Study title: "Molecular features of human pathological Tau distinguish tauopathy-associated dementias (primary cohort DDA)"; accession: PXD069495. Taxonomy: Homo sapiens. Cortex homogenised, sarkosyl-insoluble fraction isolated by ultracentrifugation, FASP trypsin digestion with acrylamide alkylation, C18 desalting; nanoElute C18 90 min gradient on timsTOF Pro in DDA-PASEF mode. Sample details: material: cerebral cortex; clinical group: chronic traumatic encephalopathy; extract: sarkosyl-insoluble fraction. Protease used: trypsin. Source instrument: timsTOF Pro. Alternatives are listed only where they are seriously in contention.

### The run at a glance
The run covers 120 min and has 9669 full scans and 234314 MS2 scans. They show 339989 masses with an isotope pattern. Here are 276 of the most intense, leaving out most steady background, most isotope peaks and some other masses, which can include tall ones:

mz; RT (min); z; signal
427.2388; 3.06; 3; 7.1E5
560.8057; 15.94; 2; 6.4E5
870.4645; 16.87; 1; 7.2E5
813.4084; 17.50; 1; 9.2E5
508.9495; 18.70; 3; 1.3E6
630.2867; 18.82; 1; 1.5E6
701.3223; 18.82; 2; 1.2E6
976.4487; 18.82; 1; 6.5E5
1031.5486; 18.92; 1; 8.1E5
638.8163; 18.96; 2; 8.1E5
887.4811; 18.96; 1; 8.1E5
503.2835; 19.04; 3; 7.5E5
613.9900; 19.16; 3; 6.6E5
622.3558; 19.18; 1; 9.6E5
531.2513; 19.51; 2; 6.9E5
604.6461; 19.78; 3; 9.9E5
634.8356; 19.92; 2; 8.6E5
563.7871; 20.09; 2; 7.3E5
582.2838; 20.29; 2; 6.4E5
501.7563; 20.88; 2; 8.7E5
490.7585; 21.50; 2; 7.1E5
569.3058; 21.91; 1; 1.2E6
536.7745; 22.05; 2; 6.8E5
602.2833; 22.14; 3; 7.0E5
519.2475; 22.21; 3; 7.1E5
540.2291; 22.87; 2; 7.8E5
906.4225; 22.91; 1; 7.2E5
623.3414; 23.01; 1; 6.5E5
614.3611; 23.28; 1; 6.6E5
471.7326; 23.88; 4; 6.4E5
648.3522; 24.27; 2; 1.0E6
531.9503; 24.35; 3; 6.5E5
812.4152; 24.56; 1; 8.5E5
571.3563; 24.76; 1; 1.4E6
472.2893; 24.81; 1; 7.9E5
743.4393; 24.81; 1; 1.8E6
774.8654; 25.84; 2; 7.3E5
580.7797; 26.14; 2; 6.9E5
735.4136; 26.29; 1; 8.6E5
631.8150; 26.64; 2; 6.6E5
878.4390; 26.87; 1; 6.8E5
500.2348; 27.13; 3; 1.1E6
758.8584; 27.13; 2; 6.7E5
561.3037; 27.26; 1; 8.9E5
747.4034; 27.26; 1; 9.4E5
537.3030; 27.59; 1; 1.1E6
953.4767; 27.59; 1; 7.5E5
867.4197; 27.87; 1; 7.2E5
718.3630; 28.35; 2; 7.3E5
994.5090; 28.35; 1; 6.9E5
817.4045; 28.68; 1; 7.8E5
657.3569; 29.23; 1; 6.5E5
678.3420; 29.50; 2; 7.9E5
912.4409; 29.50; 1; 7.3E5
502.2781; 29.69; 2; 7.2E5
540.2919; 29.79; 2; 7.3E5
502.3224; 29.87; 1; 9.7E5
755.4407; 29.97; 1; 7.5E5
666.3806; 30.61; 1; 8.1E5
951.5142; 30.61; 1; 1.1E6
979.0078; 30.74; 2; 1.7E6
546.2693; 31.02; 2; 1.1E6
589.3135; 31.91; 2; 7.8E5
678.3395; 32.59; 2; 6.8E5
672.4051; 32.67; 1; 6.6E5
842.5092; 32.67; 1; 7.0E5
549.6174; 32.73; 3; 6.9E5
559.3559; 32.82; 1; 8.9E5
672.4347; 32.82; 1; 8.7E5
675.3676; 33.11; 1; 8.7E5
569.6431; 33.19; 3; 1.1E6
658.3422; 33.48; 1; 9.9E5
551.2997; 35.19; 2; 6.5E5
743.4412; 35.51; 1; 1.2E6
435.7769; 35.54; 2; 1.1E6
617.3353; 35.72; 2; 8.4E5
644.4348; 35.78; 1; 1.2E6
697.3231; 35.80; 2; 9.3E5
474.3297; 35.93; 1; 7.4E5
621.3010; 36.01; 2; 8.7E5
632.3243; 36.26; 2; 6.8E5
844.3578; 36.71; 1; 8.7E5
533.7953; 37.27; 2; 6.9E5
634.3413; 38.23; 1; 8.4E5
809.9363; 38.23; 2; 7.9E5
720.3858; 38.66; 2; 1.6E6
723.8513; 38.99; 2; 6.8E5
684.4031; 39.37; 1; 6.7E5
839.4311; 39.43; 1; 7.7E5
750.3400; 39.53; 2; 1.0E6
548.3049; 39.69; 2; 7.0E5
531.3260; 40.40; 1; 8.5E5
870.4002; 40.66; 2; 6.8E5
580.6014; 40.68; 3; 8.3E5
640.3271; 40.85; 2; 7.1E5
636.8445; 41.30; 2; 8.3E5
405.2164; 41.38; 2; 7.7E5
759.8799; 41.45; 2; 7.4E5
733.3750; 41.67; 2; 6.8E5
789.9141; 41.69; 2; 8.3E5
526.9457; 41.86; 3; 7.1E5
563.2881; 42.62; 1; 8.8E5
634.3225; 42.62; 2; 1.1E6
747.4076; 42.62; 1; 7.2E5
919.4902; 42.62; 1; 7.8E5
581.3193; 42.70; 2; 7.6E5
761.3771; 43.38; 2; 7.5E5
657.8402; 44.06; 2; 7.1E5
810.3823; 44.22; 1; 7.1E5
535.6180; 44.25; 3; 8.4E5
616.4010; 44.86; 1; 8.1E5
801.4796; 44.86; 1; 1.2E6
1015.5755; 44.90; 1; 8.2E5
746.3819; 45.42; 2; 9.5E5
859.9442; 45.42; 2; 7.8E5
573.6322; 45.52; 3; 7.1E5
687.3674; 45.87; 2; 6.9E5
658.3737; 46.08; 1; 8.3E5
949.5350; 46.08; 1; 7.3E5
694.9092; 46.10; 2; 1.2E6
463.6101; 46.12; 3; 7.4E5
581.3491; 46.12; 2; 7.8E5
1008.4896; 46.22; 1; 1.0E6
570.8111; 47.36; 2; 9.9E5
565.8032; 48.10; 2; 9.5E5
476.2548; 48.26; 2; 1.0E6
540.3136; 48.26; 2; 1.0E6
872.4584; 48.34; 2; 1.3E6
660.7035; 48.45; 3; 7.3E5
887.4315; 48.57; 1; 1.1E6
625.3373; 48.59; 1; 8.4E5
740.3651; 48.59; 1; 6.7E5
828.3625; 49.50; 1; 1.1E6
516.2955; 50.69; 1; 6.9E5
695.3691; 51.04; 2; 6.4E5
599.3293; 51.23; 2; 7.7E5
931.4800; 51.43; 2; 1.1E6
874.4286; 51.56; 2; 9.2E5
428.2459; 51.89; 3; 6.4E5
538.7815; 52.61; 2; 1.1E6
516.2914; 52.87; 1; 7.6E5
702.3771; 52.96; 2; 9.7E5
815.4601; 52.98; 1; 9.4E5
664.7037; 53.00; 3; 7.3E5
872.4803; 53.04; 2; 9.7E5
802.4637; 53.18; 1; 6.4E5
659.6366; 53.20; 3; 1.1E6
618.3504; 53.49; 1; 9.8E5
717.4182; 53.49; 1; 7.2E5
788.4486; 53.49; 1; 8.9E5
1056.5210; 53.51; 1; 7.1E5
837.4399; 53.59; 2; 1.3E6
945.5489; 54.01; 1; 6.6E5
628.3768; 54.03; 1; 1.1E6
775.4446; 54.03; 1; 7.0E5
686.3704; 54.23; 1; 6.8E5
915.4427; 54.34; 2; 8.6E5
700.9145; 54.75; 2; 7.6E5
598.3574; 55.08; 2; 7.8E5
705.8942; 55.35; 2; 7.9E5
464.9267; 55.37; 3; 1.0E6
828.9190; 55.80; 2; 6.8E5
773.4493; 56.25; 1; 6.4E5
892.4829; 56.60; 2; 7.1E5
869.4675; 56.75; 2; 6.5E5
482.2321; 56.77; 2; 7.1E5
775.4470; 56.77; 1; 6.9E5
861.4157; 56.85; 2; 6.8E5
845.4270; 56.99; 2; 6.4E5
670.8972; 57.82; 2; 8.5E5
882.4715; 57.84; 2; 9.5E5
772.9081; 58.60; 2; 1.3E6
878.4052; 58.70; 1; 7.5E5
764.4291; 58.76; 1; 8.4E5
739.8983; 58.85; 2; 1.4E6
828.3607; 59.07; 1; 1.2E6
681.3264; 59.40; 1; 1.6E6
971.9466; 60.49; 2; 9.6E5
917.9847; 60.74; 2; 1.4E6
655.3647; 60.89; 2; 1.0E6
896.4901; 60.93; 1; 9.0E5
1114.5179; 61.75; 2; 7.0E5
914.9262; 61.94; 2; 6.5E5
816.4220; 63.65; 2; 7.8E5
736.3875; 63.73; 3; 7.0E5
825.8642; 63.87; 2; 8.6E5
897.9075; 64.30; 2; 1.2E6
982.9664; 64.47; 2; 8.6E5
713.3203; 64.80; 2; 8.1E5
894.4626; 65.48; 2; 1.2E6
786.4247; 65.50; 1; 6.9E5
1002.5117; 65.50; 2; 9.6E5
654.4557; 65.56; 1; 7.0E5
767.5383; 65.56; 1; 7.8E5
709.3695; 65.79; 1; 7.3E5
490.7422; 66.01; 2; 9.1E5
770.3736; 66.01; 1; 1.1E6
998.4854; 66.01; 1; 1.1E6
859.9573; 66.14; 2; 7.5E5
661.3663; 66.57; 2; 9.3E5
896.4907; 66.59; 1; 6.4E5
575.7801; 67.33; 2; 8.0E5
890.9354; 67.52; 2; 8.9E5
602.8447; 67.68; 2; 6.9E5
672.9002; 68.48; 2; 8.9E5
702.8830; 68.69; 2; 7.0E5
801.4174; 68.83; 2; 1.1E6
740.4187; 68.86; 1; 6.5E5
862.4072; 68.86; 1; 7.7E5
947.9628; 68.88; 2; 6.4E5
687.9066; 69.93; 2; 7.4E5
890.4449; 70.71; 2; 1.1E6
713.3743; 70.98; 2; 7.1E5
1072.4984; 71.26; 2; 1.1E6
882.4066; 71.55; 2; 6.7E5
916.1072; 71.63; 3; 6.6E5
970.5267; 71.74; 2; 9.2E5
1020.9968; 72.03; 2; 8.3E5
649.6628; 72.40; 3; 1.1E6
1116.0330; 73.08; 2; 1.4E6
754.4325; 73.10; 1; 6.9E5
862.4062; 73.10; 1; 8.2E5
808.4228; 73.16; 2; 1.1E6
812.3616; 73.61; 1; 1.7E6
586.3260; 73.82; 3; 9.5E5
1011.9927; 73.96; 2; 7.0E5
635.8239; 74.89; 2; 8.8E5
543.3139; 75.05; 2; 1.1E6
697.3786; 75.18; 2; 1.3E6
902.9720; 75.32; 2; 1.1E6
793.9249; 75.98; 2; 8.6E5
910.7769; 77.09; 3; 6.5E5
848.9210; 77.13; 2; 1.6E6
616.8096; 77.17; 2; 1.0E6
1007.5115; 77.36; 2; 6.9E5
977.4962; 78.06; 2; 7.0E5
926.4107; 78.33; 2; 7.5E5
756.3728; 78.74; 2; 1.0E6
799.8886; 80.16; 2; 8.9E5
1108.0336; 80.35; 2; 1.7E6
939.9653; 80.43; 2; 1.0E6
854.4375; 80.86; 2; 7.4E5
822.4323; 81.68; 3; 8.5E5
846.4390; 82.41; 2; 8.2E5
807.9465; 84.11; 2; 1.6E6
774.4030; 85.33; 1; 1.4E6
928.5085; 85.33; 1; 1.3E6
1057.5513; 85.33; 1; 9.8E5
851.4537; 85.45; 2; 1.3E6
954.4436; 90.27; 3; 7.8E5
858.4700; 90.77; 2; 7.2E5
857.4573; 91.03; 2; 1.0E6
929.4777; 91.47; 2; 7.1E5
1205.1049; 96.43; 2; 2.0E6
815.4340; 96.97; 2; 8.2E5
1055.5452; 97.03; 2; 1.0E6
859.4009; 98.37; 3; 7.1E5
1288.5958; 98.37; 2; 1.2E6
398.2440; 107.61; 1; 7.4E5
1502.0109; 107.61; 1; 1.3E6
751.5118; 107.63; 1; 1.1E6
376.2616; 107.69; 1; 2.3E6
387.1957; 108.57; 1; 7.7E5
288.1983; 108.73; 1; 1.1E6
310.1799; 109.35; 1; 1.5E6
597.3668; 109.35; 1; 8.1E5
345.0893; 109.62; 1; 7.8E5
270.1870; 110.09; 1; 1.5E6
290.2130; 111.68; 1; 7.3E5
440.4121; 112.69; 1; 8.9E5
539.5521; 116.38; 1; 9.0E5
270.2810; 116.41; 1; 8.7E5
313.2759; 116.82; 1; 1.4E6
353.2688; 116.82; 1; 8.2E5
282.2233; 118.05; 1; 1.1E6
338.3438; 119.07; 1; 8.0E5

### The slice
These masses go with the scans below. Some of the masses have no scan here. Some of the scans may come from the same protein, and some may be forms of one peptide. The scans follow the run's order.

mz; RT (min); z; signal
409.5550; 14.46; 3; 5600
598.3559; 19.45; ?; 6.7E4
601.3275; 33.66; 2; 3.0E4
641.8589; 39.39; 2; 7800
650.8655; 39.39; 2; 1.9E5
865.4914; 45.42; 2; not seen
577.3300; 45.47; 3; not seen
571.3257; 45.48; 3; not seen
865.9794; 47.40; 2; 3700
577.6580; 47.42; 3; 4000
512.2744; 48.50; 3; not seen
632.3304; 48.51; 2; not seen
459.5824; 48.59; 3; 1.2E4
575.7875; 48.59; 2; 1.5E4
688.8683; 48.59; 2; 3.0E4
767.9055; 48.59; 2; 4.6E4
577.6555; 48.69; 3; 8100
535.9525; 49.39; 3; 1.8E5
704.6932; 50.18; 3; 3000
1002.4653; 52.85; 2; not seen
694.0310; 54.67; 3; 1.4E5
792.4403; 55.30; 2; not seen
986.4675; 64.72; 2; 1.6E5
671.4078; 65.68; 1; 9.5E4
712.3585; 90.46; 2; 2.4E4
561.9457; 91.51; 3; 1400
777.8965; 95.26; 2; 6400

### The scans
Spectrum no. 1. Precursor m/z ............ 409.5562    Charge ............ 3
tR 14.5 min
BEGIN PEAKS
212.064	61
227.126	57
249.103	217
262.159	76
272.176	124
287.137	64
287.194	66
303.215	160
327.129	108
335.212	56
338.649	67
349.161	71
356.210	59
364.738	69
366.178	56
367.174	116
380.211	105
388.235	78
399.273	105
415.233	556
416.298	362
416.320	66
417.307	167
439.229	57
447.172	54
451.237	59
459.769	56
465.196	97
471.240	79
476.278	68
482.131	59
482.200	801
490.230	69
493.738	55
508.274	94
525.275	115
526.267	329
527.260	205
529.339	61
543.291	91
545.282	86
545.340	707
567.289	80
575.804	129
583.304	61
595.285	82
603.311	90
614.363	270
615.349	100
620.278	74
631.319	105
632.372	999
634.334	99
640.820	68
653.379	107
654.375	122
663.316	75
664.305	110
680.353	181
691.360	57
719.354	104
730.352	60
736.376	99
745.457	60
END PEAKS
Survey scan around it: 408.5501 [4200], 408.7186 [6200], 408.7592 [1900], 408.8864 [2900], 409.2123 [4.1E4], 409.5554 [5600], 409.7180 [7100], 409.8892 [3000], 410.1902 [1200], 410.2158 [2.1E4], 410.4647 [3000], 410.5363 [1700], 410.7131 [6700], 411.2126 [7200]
Ranking:
  HQTN[Deamidated]ISELKR [98%]
Annotated peaks: 303.215 y2 +KR, 416.298 y3 +L, 545.340 y4 +E, 632.372 y5 +S, 745.457 y6 +I, 367.174 b3 +HQT, 482.200 b4 +N[Deamidated], 595.285 b5 +I, 399.273 y3-17, 614.363 y5-18, 615.349 y5-17, 349.161 b3-18, 664.305 b6-18, 567.289 a5

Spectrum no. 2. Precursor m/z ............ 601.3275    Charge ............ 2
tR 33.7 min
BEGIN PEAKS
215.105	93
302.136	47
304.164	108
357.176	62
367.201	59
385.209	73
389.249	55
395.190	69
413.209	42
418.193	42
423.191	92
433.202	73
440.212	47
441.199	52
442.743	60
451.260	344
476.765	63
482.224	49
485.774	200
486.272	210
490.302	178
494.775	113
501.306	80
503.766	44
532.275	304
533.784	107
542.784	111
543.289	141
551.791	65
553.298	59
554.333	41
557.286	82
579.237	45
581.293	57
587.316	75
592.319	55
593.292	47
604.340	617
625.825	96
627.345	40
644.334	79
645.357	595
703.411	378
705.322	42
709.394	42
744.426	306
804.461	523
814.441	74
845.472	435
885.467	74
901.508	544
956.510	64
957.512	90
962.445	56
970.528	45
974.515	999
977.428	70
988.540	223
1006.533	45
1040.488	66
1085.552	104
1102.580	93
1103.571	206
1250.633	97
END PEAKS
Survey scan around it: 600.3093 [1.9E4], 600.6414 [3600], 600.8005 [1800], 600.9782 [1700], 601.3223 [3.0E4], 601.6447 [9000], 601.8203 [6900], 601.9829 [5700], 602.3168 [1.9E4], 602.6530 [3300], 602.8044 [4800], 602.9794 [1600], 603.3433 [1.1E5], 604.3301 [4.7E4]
Ranking:
  VQETVLVEER [99%]
Annotated peaks: 304.164 y2 +ER, 433.202 y3 +E, 532.275 y4 +V, 645.357 y5 +L, 744.426 y6 +V, 845.472 y7 +T, 974.515 y8 +E, 1102.580 y9 +Q, 551.791 y9^2+, 357.176 b3 +VQE, 557.286 b5 +TV, 627.345 y5-18, 956.510 y8-18, 1085.552 y9-17, 542.784 y9-18^2+, 440.212 b4-18, 441.199 b4-17, 592.319 prec-18^2+, 543.289 y9-18^2+ iso1

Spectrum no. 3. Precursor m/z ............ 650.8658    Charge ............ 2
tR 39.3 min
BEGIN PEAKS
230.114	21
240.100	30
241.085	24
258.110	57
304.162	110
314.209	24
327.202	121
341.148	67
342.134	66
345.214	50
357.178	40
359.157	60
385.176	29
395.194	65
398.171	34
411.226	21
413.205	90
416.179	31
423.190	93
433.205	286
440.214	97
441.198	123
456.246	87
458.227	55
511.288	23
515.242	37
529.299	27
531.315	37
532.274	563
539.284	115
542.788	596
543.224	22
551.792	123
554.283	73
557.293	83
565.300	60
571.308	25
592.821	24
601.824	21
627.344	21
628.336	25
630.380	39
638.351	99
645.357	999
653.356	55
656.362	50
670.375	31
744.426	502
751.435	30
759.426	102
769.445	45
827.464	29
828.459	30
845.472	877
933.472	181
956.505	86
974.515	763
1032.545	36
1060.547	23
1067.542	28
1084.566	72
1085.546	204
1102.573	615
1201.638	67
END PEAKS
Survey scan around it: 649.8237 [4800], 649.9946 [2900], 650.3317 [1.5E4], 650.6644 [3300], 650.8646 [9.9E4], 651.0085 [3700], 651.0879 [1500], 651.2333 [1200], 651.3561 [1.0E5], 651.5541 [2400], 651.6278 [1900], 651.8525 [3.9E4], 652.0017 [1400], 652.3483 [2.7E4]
Compared with scan 2, this peptide measures about 99.08 Da heavier. Recurring here: scan 2's y3, y4, y5, y6, y7, y8, y9 and y9^2+. Shifted by that mass: that scan's b3 to 456.246 (b4 here), b5 to 656.362 (b6 here).
Ranking:
  VVQETVLVEER [99%]
Annotated peaks: 304.162 y2 +ER, 433.205 y3 +E, 532.274 y4 +V, 645.357 y5 +L, 744.426 y6 +V, 845.472 y7 +T, 974.515 y8 +E, 1102.573 y9 +Q, 551.792 y9^2+, 1201.638 y10 +V, 327.202 b3 +VVQ, 456.246 b4 +E, 557.293 b5 +T, 656.362 b6 +V, 769.445 b7 +L, 416.179 y3-17, 515.242 y4-17, 627.344 y5-18, 628.336 y5-17, 827.464 y7-18, 956.505 y8-18, 1084.566 y9-18, 1085.546 y9-17, 542.788 y9-18^2+, 539.284 b5-18, 638.351 b6-18, 751.435 b7-18, 529.299 a5, 230.114 internal-QE-28, 240.100 internal-QE-18, 258.110 internal-QE, 314.209 internal-TVL, 341.148 internal-QET-18, 357.178 internal-VQE, 359.157 internal-QET, 458.227 internal-VQET

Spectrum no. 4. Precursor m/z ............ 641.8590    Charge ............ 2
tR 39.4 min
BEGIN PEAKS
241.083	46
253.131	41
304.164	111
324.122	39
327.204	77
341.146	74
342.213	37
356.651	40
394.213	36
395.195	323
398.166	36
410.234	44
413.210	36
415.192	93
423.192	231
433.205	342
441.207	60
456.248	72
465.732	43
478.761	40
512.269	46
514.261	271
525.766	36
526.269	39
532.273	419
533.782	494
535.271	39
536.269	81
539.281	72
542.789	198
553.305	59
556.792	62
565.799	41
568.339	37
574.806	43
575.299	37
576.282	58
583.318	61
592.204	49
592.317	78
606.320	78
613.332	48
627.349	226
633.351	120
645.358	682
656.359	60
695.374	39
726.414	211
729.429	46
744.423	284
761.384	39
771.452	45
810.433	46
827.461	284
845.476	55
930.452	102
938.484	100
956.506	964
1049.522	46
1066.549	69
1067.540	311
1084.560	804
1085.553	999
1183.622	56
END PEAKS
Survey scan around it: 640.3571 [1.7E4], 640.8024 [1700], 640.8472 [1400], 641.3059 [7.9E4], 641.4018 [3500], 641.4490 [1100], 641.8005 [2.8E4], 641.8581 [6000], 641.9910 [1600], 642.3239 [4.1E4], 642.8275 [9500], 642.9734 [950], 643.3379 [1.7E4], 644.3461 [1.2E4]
Relative to scan 3, the neutral mass is about 18.01 Da lighter. Recurring here: that scan's b3, b4, y2, y3, y4, y5 and y6. Moved by the same mass, divided by the ion's charge: that scan's b5 to 539.281, y7 to 827.461, y8 to 956.506, y9 to 1084.560, y9^2+ to 542.789.
Ranking:
  VVQET[Dehydrated]VLVEER [75%]
  VVQETVLVE[Dehydrated]ER [5%]
These differ only in where the modification sits.
Annotated peaks (top candidate): 304.164 y2 +ER, 433.205 y3 +E, 532.273 y4 +V, 645.358 y5 +L, 744.423 y6 +V, 827.461 y7 +T[Dehydrated], 956.506 y8 +E, 478.761 y8^2+, 1084.560 y9 +Q, 542.789 y9^2+, 1183.622 y10 +V, 592.317 y10^2+, 327.204 b3 +VVQ, 456.248 b4 +E, 539.281 b5 +T[Dehydrated], 415.192 y3-18, 514.261 y4-18, 627.349 y5-18, 726.414 y6-18, 810.433 y7-17, 938.484 y8-18, 1066.549 y9-18, 1067.540 y9-17, 533.782 y9-18^2+, 583.318 y10-18^2+, 633.351 prec-17^2+, 341.146 internal-QET[Dehydrated]

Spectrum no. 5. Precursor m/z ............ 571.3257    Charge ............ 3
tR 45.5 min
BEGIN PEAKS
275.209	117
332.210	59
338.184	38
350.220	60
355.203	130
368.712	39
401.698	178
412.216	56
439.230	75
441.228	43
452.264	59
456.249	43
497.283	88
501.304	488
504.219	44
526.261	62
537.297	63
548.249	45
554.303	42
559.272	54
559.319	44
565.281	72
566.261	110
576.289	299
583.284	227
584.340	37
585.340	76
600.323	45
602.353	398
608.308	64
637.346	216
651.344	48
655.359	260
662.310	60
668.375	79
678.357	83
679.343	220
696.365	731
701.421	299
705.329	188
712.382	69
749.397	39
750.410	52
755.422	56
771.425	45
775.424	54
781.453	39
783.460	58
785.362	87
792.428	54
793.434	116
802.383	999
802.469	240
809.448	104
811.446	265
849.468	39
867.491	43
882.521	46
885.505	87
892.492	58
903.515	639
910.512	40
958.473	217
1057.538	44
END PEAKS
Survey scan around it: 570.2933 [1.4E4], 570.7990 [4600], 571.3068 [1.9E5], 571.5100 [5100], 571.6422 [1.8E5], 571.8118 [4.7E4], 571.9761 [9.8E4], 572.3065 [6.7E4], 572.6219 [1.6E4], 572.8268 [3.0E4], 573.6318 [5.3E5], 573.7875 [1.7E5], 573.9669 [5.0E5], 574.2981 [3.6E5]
Ranking:
  GISQT[Dehydrated]NLITTVTPEKK [50%]
  GIS[Dehydrated]QTNLITTVTPEKK [35%]
These differ only in where the modification sits.
Annotated peaks (top candidate): 275.209 y2 +KK, 501.304 y4 +PE, 602.353 y5 +T, 701.421 y6 +V, 802.469 y7 +T, 903.515 y8 +T, 452.264 y8^2+, 771.425 y14^2+, 583.284 b6, 696.365 b7 +L, 809.448 b8 +I, 910.512 b9 +T, 584.340 y5-18, 885.505 y8-18, 565.281 b6-18, 566.261 b6-17, 678.357 b7-18, 679.343 b7-17, 792.428 b8-17, 892.492 b9-18, 668.375 a7, 781.453 a8, 439.230 internal-QT[Dehydrated]NL, 456.249 internal-TPEK

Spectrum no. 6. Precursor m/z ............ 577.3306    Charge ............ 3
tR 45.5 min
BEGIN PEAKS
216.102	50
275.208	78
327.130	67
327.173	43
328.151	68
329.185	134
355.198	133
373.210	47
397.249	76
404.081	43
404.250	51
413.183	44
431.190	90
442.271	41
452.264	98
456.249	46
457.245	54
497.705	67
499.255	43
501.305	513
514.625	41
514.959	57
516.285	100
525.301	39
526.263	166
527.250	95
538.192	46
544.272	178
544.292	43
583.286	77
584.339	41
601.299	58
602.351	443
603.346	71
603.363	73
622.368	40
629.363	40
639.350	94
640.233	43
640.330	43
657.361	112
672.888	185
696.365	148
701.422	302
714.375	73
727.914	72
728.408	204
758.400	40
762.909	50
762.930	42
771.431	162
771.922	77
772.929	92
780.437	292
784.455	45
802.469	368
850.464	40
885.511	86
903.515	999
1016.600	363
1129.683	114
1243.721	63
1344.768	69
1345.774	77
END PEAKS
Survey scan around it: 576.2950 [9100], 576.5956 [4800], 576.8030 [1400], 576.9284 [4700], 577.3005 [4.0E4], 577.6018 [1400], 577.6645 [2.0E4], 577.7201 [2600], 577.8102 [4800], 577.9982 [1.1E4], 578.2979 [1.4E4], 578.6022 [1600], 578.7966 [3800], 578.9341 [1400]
Ranking:
  GISQTNLITTVTPEKK [99%]
Annotated peaks: 275.208 y2 +KK, 404.250 y3 +E, 501.305 y4 +P, 602.351 y5 +T, 701.422 y6 +V, 802.469 y7 +T, 903.515 y8 +T, 452.264 y8^2+, 1016.600 y9 +I, 1129.683 y10 +L, 1243.721 y11 +N, 622.368 y11^2+, 1344.768 y12 +T, 672.888 y12^2+, 780.437 y14^2+ +SQ, 601.299 b6, 714.375 b7 +L, 584.339 y5-18, 784.455 y7-18, 885.511 y8-18, 727.914 y13-18^2+, 728.408 y13-17^2+, 771.431 y14-18^2+, 771.922 y14-17^2+, 583.286 b6-18, 696.365 b7-18, 328.151 internal-TPE, 329.185 internal-ISQ, 355.198 internal-PEK, 431.190 internal-SQTN, 456.249 internal-TPEK, 457.245 internal-QTNL, 1345.774 y12 iso1

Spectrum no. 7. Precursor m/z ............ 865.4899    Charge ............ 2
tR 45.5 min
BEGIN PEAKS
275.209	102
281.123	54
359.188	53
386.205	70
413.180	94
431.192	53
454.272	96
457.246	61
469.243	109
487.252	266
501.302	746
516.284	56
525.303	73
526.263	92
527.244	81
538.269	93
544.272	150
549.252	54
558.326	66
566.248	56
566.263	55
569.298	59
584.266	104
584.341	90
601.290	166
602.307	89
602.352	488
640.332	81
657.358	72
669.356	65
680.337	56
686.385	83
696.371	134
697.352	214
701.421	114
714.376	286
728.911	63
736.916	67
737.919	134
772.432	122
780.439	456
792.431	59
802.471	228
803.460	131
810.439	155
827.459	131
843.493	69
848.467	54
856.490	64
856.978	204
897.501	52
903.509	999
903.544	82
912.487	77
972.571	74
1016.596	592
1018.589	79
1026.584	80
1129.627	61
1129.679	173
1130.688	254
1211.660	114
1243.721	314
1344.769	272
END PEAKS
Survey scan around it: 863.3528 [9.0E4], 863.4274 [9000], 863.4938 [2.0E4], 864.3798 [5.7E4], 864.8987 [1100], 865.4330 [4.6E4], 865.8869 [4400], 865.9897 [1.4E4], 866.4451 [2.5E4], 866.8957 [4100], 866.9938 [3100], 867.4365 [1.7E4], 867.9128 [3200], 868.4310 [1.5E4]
The same neutral mass as scan 6, at another charge and at about the same time. Recurring here: scan 6's y6, y7, y8, y9, y10, y11, y12 and y14^2+.
Ranking:
  GISQTNLITTVTPEKK [99%]
Annotated peaks: 275.209 y2 +KK, 501.302 y4 +PE, 602.352 y5 +T, 701.421 y6 +V, 802.471 y7 +T, 903.509 y8 +T, 1016.596 y9 +I, 1129.679 y10 +L, 1243.721 y11 +N, 1344.769 y12 +T, 736.916 y13^2+ +Q, 780.439 y14^2+ +S, 386.205 b4, 487.252 b5 +T, 601.290 b6 +N, 714.376 b7 +L, 827.459 b8 +I, 792.431 b15^2+, 584.341 y5-18, 469.243 b5-18, 584.266 b6-17, 696.371 b7-18, 697.352 b7-17, 810.439 b8-17, 1211.660 b12-18, 686.385 a7, 856.490 prec-18^2+, 856.978 prec-17^2+

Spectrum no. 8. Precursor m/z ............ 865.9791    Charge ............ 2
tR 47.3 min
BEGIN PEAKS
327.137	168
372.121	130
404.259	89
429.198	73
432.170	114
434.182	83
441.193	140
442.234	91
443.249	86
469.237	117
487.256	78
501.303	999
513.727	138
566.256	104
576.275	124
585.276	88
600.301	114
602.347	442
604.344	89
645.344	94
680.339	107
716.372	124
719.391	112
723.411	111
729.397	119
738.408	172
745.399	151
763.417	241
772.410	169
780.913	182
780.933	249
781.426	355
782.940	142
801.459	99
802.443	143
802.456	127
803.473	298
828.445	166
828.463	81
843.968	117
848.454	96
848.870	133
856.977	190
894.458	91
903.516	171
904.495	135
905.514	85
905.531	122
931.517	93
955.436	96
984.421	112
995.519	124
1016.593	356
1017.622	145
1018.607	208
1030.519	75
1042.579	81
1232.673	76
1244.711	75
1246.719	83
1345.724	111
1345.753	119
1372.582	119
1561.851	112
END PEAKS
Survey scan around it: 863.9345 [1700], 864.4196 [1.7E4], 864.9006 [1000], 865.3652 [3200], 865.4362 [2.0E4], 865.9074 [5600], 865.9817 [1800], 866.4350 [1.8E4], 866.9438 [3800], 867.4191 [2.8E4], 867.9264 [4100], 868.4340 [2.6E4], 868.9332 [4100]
Compared with scan 6, this peptide measures about 0.97 Da heavier. Shared peaks include scan 6's y4, y5, y7, y8 and y9. Shifted by that mass, divided by the ion's charge: scan 6's y11 to 1244.711, y12 to 1345.753, y14^2+ to 780.933.
Ranking:
  GISQTN[Deamidated]LITTVTPEKK [95%]
Annotated peaks: 501.303 y4, 602.347 y5 +T, 802.456 y7 +TV, 903.516 y8 +T, 1016.593 y9 +I, 1244.711 y11 +N[Deamidated]L, 1345.753 y12 +T, 780.933 y14^2+ +SQ, 487.256 b5, 828.445 b8 +N[Deamidated]LI, 443.249 y8-18^2+, 772.410 y14-17^2+, 828.463 y15-18^2+, 469.237 b5-18, 856.977 prec-18^2+, 432.170 internal-SQTN[Deamidated]

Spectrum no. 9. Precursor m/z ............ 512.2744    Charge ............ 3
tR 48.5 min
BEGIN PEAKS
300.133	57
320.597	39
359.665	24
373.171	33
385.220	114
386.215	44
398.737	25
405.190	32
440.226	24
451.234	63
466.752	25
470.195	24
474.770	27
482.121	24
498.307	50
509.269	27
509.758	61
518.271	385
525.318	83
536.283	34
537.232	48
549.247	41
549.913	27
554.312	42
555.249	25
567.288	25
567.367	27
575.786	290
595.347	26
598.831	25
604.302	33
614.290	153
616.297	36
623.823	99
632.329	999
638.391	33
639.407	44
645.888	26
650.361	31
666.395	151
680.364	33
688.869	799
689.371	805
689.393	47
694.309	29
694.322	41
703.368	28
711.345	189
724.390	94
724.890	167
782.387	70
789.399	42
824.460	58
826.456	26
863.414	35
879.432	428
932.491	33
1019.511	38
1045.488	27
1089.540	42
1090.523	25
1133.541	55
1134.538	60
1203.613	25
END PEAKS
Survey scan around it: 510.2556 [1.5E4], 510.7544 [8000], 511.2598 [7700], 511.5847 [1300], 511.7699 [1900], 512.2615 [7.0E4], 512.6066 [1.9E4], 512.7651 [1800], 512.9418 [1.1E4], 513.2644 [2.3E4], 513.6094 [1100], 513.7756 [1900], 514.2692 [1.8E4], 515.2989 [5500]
Ranking:
  SALIDRPAPYFER [99%]
Annotated peaks: 451.234 y3 +FER, 614.290 y4 +Y, 711.345 y5 +P, 782.387 y6 +A, 879.432 y7 +P, 440.226 y7^2+, 518.271 y8^2+ +R, 575.786 y9^2+ +D, 632.329 y10^2+ +I, 688.869 y11^2+ +L, 724.390 y12^2+ +A, 824.460 b8, 694.322 y5-17, 509.269 y8-18^2+, 509.758 y8-17^2+, 1133.541 y9-17, 623.823 y10-17^2+, 680.364 y11-17^2+, 385.220 internal-IDR, 498.307 internal-LIDR, 537.232 internal-PYFE, 689.371 y11^2+ iso1, 1134.538 y9-17 iso1

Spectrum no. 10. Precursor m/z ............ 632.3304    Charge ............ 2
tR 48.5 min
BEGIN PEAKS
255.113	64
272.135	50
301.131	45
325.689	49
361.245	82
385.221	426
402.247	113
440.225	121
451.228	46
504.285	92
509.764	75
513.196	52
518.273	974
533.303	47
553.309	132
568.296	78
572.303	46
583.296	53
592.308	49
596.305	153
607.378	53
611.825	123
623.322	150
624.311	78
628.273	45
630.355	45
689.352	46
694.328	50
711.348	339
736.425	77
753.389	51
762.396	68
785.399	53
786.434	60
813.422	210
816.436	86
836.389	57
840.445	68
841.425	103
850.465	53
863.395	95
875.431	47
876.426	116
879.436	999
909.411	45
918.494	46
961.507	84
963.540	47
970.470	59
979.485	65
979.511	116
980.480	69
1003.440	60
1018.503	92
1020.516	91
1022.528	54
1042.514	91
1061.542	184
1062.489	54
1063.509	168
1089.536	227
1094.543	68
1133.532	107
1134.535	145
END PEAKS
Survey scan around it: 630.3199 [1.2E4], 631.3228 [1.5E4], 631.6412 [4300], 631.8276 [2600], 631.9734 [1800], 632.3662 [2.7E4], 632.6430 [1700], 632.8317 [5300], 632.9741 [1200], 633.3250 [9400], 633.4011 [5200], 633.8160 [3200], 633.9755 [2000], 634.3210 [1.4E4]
Against scan 9, this peptide measures about 271.16 Da lighter. Recurring here: scan 9's y3, y5, y7, y7^2+ and y8^2+. Moved by the same mass: that scan's b8 to 553.309 (b5 here).
Ranking:
  IDRPAPYFER [99%]
Annotated peaks: 451.228 y3 +FER, 711.348 y5 +PY, 879.436 y7 +PA, 440.225 y7^2+, 518.273 y8^2+ +R, 385.221 b3 +IDR, 553.309 b5 +PA, 325.689 b6^2+ +P, 813.422 b7 +Y, 1089.536 b9 +FE, 694.328 y5-17, 1018.503 y8-17, 509.764 y8-17^2+, 1133.532 y9-17, 1061.542 a9, 623.322 prec-18^2+, 272.135 internal-DR, 1134.535 y9-17 iso1

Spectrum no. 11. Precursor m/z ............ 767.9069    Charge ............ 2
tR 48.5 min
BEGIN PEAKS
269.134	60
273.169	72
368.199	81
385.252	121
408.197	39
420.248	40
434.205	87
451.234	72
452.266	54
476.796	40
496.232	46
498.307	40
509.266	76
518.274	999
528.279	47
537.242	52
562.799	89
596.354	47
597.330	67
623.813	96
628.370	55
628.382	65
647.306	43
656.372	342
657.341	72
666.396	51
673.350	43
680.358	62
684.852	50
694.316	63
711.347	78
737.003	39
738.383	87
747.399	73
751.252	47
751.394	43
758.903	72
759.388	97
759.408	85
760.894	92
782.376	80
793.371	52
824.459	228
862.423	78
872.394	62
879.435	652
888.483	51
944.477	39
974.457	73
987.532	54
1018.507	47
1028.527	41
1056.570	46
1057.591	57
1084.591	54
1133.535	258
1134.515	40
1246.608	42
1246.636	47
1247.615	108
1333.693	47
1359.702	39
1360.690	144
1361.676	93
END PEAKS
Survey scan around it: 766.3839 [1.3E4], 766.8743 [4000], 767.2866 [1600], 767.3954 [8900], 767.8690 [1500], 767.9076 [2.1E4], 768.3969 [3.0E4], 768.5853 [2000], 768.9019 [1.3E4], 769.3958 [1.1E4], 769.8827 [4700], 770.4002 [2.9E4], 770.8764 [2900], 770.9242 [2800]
Same neutral mass as scan 9, at another charge and at about the same time. Recurring here: scan 9's b8, y3, y5, y6, y7 and y8^2+.
Ranking:
  SALIDRPAPYFER [99%]
Annotated peaks: 451.234 y3 +FER, 711.347 y5 +PY, 782.376 y6 +A, 879.435 y7 +P, 518.274 y8^2+ +R, 385.252 b4, 656.372 b6 +DR, 824.459 b8 +PA, 1084.591 b10 +PY, 1360.690 b12 +FE, 434.205 y3-17, 694.316 y5-17, 862.423 y7-17, 1018.507 y8-17, 509.266 y8-18^2+, 1133.535 y9-17, 1246.608 y10-17, 623.813 y10-17^2+, 1359.702 y11-17, 680.358 y11-17^2+, 628.382 a6, 758.903 prec-18^2+, 759.388 prec-17^2+, 498.307 internal-LIDR, 759.408 prec-18^2+ iso1

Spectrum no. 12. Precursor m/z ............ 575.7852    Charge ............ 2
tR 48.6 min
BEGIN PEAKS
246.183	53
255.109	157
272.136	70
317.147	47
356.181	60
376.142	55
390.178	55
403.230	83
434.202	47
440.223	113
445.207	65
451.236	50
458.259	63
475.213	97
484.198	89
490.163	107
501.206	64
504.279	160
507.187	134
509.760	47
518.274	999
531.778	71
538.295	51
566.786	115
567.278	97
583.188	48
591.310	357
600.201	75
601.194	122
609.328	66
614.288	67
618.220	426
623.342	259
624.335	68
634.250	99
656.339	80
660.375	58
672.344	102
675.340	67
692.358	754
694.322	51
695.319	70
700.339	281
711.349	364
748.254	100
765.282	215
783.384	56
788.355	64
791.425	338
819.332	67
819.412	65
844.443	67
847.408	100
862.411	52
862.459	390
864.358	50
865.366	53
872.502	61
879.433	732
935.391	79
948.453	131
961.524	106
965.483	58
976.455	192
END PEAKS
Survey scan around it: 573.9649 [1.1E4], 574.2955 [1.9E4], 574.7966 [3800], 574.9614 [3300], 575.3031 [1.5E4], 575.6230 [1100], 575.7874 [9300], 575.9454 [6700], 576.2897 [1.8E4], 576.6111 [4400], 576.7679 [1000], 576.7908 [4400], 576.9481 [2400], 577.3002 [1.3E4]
Against scan 10, the neutral mass is about 113.09 Da lighter. Shared peaks include scan 10's y3, y5, y7 and y8^2+. Moved by the same mass: scan 10's b3 to 272.136 (b2 here), b5 to 440.223 (b4 here), b7 to 700.339 (b6 here), b9 to 976.455 (b8 here).
Ranking:
  DRPAPYFER [99%]
Annotated peaks: 451.236 y3 +FER, 614.288 y4 +Y, 711.349 y5 +P, 356.181 y5^2+, 879.433 y7 +PA, 518.274 y8^2+ +R, 272.136 b2 +DR, 440.223 b4 +PA, 700.339 b6 +PY, 847.408 b7 +F, 976.455 b8 +E, 434.202 y3-17, 694.322 y5-17, 862.411 y7-17, 509.760 y8-17^2+, 255.109 b2-17, 672.344 a6, 819.412 a7, 948.453 a8, 566.786 prec-18^2+, 567.278 prec-17^2+

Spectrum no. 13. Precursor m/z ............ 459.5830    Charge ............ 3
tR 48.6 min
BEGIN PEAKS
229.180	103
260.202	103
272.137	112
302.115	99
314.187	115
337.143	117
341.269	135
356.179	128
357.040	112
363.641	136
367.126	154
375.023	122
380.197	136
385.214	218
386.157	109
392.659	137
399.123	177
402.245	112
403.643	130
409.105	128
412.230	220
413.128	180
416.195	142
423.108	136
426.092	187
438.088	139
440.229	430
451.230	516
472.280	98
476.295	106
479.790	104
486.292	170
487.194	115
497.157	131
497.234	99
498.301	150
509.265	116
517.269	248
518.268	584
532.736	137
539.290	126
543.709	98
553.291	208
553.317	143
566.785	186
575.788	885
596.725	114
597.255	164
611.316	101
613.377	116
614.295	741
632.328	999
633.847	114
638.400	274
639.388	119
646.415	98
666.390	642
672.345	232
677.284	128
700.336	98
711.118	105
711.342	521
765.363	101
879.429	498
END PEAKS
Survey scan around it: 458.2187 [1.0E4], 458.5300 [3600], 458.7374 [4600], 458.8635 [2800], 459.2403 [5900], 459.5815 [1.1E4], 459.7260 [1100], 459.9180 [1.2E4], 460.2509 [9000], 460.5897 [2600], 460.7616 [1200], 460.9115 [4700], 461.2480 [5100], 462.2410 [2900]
Against scan 10, this peptide measures about 113.08 Da heavier. Recurring here: scan 10's y3, y5, y7, y7^2+ and y8^2+. Shifted by that mass: scan 10's b3 to 498.301 (b4 here), b5 to 666.390 (b6 here).
Ranking:
  LIDRPAPYFER [99%]
Annotated peaks: 451.230 y3 +FER, 614.295 y4 +Y, 711.342 y5 +P, 356.179 y5^2+, 879.429 y7 +PA, 440.229 y7^2+, 518.268 y8^2+ +R, 575.788 y9^2+ +D, 632.328 y10^2+ +I, 498.301 b4, 666.390 b6 +PA, 765.363 y6-17, 509.265 y8-18^2+, 566.785 y9-18^2+, 638.400 a6, 272.137 internal-DR

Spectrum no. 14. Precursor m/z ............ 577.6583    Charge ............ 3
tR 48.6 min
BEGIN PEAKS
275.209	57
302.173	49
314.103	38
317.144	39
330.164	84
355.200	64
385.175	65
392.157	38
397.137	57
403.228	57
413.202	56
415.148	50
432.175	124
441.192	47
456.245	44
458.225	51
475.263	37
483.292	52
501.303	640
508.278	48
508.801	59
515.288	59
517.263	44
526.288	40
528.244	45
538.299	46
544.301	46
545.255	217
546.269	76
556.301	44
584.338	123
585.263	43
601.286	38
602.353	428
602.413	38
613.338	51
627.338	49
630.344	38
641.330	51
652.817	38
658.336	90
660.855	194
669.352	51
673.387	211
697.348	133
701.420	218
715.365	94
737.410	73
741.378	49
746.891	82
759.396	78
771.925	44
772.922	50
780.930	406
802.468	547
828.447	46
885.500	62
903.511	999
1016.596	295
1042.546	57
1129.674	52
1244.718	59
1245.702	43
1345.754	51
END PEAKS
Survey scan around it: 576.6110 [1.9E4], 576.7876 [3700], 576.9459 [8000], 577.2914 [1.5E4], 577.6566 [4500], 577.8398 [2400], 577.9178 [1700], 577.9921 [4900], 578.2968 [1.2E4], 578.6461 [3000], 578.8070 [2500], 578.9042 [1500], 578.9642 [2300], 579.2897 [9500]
Same neutral mass as scan 8, in a different charge state. Recurring here: that scan's y4, y5, y7, y8, y9, y11, y12 and y14^2+.
Ranking:
  GISQTN[Deamidated]LITTVTPEKK [98%]
Annotated peaks: 275.209 y2 +KK, 501.303 y4 +PE, 602.353 y5 +T, 701.420 y6 +V, 802.468 y7 +T, 903.511 y8 +T, 1016.596 y9 +I, 508.801 y9^2+, 1129.674 y10 +L, 1244.718 y11 +N[Deamidated], 1345.754 y12 +T, 673.387 y12^2+, 737.410 y13^2+ +Q, 780.930 y14^2+ +S, 715.365 b7, 828.447 b8 +I, 483.292 y4-18, 584.338 y5-18, 885.500 y8-18, 771.925 y14-18^2+, 585.263 b6-17, 697.348 b7-18, 302.173 internal-TTV, 317.144 internal-SQT, 330.164 internal-TN[Deamidated]L, 355.200 internal-PEK, 432.175 internal-SQTN[Deamidated], 456.245 internal-TPEK, 458.225 internal-QTN[Deamidated]L

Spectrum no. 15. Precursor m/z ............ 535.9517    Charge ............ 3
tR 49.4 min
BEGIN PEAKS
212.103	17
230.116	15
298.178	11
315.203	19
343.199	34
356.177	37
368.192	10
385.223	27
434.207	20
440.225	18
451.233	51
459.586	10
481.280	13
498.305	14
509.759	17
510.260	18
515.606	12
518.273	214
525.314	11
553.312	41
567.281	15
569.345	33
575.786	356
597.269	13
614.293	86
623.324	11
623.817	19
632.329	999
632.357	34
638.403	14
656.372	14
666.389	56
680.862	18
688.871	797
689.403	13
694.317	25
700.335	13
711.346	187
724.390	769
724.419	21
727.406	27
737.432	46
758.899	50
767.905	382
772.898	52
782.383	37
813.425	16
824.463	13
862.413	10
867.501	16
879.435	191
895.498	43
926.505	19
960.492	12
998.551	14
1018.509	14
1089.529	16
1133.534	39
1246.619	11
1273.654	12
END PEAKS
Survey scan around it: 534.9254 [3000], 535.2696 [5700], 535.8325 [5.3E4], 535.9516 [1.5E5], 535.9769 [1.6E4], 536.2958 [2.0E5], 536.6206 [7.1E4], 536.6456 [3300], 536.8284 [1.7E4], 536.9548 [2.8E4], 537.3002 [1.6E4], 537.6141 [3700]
Against scan 9, this peptide measures about 71.03 Da heavier. Shared peaks include scan 9's y6, y7, y7^2+, y8^2+, y9^2+, y10^2+, y11^2+ and y12^2+. Shifted by that mass: that scan's b8 to 895.498 (b9 here).
Ranking:
  ASALIDRPAPYFER [99%]
Annotated peaks: 451.233 y3 +FER, 614.293 y4 +Y, 711.346 y5 +P, 356.177 y5^2+, 782.383 y6 +A, 879.435 y7 +P, 440.225 y7^2+, 518.273 y8^2+ +R, 575.786 y9^2+ +D, 632.329 y10^2+ +I, 688.871 y11^2+ +L, 459.586 y11^3+, 724.390 y12^2+ +A, 767.905 y13^2+ +S, 230.116 b3 +ASA, 343.199 b4 +L, 727.406 b7 +IDR, 824.463 b8 +P, 895.498 b9 +A, 434.207 y3-17, 597.269 y4-17, 694.317 y5-17, 862.413 y7-17, 1018.509 y8-17, 509.759 y8-17^2+, 1133.534 y9-17, 1246.619 y10-17, 623.324 y10-18^2+, 623.817 y10-17^2+, 758.899 y13-18^2+, 212.103 b3-18, 315.203 a4, 867.501 a9, 385.223 internal-IDR, 498.305 internal-LIDR, 510.260 y8-17^2+ iso1

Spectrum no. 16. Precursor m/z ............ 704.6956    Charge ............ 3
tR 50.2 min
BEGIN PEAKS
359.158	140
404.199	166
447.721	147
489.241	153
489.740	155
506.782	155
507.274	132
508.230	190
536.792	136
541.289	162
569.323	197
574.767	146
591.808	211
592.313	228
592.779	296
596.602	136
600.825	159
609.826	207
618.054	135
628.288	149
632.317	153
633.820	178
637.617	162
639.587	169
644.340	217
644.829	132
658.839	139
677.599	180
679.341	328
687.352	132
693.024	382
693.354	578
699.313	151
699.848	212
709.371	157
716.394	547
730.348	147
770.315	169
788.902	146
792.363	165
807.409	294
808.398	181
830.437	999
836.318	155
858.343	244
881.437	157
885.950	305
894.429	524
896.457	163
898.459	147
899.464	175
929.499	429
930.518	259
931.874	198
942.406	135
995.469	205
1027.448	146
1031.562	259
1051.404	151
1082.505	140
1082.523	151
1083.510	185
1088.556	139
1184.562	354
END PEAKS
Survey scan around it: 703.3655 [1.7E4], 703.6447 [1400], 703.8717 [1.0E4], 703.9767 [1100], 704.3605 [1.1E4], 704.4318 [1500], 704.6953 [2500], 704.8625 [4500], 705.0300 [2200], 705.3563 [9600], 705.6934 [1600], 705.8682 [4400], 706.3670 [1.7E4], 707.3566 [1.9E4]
Ranking:
  KPTEFIGGVTSTSQSW[Dioxidation]VQK [80%]
Annotated peaks: 592.313 y4, 679.341 y5 +S, 807.409 y6 +Q, 404.199 y6^2+, 894.429 y7 +S, 447.721 y7^2+, 995.469 y8 +T, 1082.505 y9 +S, 716.394 b6, 830.437 b8 +GG, 929.499 b9 +V, 609.826 b12^2+ +TST, 489.241 y8-18^2+, 506.782 b10-18^2+, 507.274 b10-17^2+, 600.825 b12-18^2+, 644.340 b13-18^2+, 644.829 b13-17^2+, 489.740 y8-18^2+ iso1, 1083.510 y9 iso1

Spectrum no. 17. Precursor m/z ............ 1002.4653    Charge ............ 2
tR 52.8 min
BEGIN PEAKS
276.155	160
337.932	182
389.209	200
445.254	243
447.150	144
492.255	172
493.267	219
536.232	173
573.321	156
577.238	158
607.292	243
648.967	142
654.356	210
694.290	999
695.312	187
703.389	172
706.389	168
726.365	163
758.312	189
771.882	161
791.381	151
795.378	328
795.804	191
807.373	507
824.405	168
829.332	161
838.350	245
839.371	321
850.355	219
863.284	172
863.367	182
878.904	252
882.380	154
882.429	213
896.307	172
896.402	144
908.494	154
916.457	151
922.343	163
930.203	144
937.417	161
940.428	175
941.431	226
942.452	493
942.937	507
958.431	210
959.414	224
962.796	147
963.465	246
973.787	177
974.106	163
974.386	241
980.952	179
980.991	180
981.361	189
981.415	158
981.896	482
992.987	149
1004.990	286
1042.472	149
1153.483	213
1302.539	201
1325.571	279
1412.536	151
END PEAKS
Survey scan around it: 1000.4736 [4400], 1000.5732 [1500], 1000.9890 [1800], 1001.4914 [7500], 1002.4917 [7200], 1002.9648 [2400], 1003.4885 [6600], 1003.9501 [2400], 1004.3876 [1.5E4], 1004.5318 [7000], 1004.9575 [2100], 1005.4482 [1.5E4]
Ranking: none found

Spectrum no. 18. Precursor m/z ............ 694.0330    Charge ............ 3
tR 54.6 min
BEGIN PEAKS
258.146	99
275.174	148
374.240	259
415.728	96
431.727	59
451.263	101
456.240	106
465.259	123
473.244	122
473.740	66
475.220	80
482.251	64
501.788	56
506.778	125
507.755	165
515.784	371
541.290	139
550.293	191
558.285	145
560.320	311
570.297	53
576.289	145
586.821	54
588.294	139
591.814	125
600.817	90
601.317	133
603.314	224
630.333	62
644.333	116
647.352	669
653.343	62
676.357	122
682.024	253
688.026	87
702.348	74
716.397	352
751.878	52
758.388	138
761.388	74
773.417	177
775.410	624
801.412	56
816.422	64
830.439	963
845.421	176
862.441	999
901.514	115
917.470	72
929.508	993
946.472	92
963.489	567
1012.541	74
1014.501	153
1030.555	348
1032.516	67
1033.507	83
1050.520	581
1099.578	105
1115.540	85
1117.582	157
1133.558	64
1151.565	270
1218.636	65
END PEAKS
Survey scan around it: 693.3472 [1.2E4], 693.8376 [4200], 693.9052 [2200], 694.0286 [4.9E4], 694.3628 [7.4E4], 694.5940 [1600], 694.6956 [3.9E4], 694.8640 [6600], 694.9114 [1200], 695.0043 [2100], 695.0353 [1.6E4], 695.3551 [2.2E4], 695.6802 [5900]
Ranking:
  KPTEFIGGVTSTSQSWVQK [99%]
Annotated peaks: 275.174 y2 +QK, 374.240 y3 +V, 560.320 y4 +W, 647.352 y5 +S, 775.410 y6 +Q, 862.441 y7 +S, 431.727 y7^2+, 963.489 y8 +T, 482.251 y8^2+, 1050.520 y9 +S, 1151.565 y10 +T, 576.289 y10^2+, 603.314 b5, 716.397 b6 +I, 773.417 b7 +G, 830.439 b8 +G, 415.728 b8^2+, 929.508 b9 +V, 465.259 b9^2+, 1030.555 b10 +T, 515.784 b10^2+, 1117.582 b11 +S, 1218.636 b12 +T, 653.343 b13^2+ +S, 258.146 y2-17, 758.388 y6-17, 845.421 y7-17, 473.244 y8-18^2+, 473.740 y8-17^2+, 1032.516 y9-18, 1133.558 y10-18, 1012.541 b10-18, 506.778 b10-18^2+, 1099.578 b11-18, 550.293 b11-18^2+, 600.817 b12-18^2+, 644.333 b13-18^2+, 751.878 b15-18^2+, 901.514 a9, 688.026 prec-18^3+, 475.220 internal-PTEF, 601.317 b12-18^2+ iso1

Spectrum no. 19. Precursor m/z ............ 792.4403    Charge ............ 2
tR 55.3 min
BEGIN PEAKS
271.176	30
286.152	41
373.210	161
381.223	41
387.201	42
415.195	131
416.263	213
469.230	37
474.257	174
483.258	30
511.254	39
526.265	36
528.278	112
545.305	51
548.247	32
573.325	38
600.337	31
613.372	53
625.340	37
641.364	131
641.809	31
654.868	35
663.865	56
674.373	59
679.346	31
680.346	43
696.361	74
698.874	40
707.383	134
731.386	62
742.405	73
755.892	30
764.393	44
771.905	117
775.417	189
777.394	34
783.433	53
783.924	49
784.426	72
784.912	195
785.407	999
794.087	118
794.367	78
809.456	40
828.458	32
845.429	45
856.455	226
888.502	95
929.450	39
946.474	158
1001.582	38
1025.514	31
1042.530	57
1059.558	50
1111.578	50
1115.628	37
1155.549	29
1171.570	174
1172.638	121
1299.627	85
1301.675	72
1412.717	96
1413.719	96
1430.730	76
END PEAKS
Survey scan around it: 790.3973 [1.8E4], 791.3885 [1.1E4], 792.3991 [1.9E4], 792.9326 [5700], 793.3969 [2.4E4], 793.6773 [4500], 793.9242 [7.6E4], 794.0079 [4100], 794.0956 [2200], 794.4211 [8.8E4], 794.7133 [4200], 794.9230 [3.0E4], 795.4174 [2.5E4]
Ranking:
  GISQT[Dehydrated]NLITTVTPEK [75%]
  GIS[Dehydrated]QTNLITTVTPEK [10%]
These differ only in where the modification sits.
Annotated peaks (top candidate): 373.210 y3 +PEK, 474.257 y4 +T, 573.325 y5 +V, 674.373 y6 +T, 775.417 y7 +T, 888.502 y8 +I, 1001.582 y9 +L, 1115.628 y10 +N, 663.865 y12^2+ +QT[Dehydrated], 707.383 y13^2+ +S, 696.361 b7, 809.456 b8 +I, 654.868 y12-18^2+, 698.874 y13-17^2+, 679.346 b7-17, 783.433 prec-18^2+, 783.924 prec-17^2+, 784.426 prec-17^2+ iso1

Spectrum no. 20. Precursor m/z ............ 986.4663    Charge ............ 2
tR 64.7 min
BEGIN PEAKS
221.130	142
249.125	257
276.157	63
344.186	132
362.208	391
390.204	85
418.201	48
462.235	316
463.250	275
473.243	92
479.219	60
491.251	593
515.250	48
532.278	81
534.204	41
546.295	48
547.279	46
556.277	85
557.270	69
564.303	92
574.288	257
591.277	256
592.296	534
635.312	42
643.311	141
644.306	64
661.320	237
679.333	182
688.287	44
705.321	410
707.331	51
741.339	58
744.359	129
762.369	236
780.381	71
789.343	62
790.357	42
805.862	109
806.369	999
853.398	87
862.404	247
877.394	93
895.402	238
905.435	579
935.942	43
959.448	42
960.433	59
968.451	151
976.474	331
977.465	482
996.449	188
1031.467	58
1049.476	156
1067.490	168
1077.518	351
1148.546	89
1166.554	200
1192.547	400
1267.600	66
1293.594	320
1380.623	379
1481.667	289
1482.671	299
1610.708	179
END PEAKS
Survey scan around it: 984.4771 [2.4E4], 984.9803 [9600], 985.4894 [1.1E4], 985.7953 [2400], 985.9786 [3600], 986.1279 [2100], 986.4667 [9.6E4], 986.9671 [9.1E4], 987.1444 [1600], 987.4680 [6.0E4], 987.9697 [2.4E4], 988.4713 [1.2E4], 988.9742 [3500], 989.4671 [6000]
Ranking:
  TFLETSTDTAVTNEWEK [99%]
Annotated peaks: 276.157 y2 +EK, 462.235 y3 +W, 591.277 y4 +E, 705.321 y5 +N, 806.369 y6 +T, 905.435 y7 +V, 976.474 y8 +A, 1077.518 y9 +T, 1192.547 y10 +D, 1293.594 y11 +T, 1380.623 y12 +S, 1481.667 y13 +T, 741.339 y13^2+, 1610.708 y14 +E, 805.862 y14^2+, 862.404 y15^2+ +L, 935.942 y16^2+ +F, 249.125 b2 +TF, 362.208 b3 +L, 491.251 b4 +E, 592.296 b5 +T, 679.333 b6 +S, 780.381 b7 +T, 895.402 b8 +D, 996.449 b9 +T, 1067.490 b10 +A, 1166.554 b11 +V, 1267.600 b12 +T, 688.287 y5-17, 789.343 y6-17, 959.448 y8-17, 853.398 y15-18^2+, 473.243 b4-18, 574.288 b5-18, 661.320 b6-18, 762.369 b7-18, 877.394 b8-18, 1049.476 b10-18, 1148.546 b11-18, 221.130 a2, 564.303 a5, 968.451 a9, 977.465 prec-18^2+, 390.204 internal-FLE, 1482.671 y13 iso1

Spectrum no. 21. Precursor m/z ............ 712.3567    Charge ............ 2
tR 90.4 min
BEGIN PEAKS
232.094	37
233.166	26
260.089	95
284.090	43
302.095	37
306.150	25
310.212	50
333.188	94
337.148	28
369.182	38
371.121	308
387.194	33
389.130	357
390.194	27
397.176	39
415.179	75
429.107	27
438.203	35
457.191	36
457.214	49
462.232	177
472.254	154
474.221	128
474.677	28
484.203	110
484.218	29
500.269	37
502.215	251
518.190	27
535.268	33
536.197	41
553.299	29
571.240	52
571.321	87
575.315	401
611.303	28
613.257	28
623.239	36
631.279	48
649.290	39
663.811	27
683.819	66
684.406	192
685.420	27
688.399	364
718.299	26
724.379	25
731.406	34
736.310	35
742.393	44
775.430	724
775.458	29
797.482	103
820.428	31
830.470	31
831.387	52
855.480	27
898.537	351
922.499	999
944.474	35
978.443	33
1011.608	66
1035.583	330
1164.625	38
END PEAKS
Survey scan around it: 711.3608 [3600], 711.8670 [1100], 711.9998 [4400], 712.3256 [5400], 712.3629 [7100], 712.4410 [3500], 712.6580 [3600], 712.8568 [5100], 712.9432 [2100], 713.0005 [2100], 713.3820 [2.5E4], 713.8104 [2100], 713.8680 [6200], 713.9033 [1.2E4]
Ranking:
  DGSEIFSLLESAR [99%]
Annotated peaks: 333.188 y3 +SAR, 462.232 y4 +E, 575.315 y5 +L, 688.399 y6 +L, 775.430 y7 +S, 922.499 y8 +F, 1035.583 y9 +I, 1164.625 y10 +E, 260.089 b3 +DGS, 389.130 b4 +E, 502.215 b5 +I, 736.310 b7 +FS, 371.121 b4-18, 484.203 b5-18, 631.279 b6-18, 718.299 b7-18, 831.387 b8-18, 944.474 b9-18, 232.094 a3, 474.221 a5

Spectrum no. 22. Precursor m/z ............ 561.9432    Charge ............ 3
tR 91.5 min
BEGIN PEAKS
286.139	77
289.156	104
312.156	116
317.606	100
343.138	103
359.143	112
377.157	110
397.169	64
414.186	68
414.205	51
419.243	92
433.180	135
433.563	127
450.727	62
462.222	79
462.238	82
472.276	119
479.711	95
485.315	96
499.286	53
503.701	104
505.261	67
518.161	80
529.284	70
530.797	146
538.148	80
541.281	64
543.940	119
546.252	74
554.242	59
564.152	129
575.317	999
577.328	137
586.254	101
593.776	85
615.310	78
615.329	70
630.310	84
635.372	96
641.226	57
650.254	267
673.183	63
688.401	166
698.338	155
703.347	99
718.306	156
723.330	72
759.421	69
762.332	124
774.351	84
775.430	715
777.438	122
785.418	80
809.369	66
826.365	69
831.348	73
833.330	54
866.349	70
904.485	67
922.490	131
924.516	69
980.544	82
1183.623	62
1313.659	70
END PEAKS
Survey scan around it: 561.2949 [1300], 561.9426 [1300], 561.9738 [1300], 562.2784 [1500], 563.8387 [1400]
Compared with scan 21, the neutral mass is about 260.11 Da heavier. The peaks in common include that scan's y4, y5, y6, y7 and y8. Moved by the same mass: scan 21's b5 to 762.332 (b7 here).
Ranking:
  LM[Oxidation]DGSEIFSLLESAR [90%]
Annotated peaks: 462.238 y4, 575.317 y5 +L, 688.401 y6 +L, 775.430 y7 +S, 922.490 y8 +F, 433.180 b4, 762.332 b7 +SEI, 904.485 y8-18, 703.347 y13-18^2+, 312.156 b3-64, 698.338 b7-64

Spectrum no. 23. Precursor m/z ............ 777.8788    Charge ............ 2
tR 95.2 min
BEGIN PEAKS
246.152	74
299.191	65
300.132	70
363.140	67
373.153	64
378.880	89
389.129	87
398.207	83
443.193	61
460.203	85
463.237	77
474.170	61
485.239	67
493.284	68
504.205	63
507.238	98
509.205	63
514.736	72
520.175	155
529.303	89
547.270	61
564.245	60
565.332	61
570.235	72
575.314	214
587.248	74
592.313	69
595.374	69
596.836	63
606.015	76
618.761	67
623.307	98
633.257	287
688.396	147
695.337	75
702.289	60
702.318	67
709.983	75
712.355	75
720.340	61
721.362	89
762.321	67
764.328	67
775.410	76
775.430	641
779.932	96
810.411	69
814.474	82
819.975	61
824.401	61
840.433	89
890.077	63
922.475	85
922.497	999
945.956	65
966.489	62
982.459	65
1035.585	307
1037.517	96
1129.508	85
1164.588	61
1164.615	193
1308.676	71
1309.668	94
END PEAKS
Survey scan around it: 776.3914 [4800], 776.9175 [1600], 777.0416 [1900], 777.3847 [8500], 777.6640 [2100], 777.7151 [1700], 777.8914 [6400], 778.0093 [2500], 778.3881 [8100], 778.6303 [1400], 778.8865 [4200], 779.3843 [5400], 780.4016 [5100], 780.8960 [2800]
Relative to scan 21, the neutral mass is about 131.04 Da heavier. The peaks in common include scan 21's y5, y6, y7, y8, y9 and y10. Moved by the same mass: that scan's b4 to 520.175 (b5 here), b5 to 633.257 (b6 here).
Ranking:
  MDGSEIFSLLESAR [99%]
Annotated peaks: 246.152 y2 +AR, 575.314 y5 +LES, 688.396 y6 +L, 775.430 y7 +S, 922.497 y8 +F, 1035.585 y9 +I, 1164.615 y10 +E, 1308.676 y12 +GS, 712.355 y13^2+ +D, 520.175 b5, 633.257 b6 +I, 389.129 internal-DGSE, 1309.668 y12 iso1

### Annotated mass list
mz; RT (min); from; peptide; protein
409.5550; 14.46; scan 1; HQTN[Deamidated]ISELKR; EPB41L3
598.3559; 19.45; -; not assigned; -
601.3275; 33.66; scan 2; VQETVLVEER; EPB41L3
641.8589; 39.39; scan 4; VVQET[Dehydrated]VLVEER (uncertain); EPB41L3, if the peptide is right
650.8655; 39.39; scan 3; VVQETVLVEER; EPB41L3
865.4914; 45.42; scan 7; GISQTNLITTVTPEKK; EPB41L3
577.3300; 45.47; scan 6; GISQTNLITTVTPEKK; EPB41L3
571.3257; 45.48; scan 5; GISQT[Dehydrated]NLITTVTPEKK (site uncertain); EPB41L3
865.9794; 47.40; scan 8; GISQTN[Deamidated]LITTVTPEKK; EPB41L3
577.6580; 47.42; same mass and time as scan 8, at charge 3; GISQTN[Deamidated]LITTVTPEKK; EPB41L3
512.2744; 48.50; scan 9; SALIDRPAPYFER; EPB41L3
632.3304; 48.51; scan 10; IDRPAPYFER; EPB41L3
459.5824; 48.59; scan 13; LIDRPAPYFER; EPB41L3
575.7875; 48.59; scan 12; DRPAPYFER; EPB41L3
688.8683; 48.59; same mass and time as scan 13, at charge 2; LIDRPAPYFER; EPB41L3
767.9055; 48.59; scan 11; SALIDRPAPYFER; EPB41L3
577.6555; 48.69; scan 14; GISQTN[Deamidated]LITTVTPEKK; EPB41L3
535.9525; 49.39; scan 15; ASALIDRPAPYFER; EPB41L3
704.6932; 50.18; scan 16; KPTEFIGGVTSTSQSW[Dioxidation]VQK (uncertain); EPB41L3, if the peptide is right
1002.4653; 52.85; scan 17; not assigned; -
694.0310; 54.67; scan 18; KPTEFIGGVTSTSQSWVQK; EPB41L3
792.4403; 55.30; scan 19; GISQT[Dehydrated]NLITTVTPEK (site uncertain); EPB41L3
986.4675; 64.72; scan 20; TFLETSTDTAVTNEWEK; EPB41L3
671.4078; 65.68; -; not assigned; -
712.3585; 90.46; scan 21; DGSEIFSLLESAR; EPB41L3
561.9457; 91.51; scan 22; LM[Oxidation]DGSEIFSLLESAR; EPB41L3
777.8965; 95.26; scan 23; MDGSEIFSLLESAR; EPB41L3

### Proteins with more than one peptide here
- Scans 1, 2, 3, 5, 6, 7, 8, 9, 10, 11, 12, 13, 14, 15, 18, 19, 20, 21, 22 and 23: 15 peptides of Band 4.1-like protein 3 (EPB41L3, Q9Y2J2). These scans cover residues 419-432, 458-473, 731-757, 792-825 and 851-861 of its 1087 residues. Scans 4 and 16 may belong here too.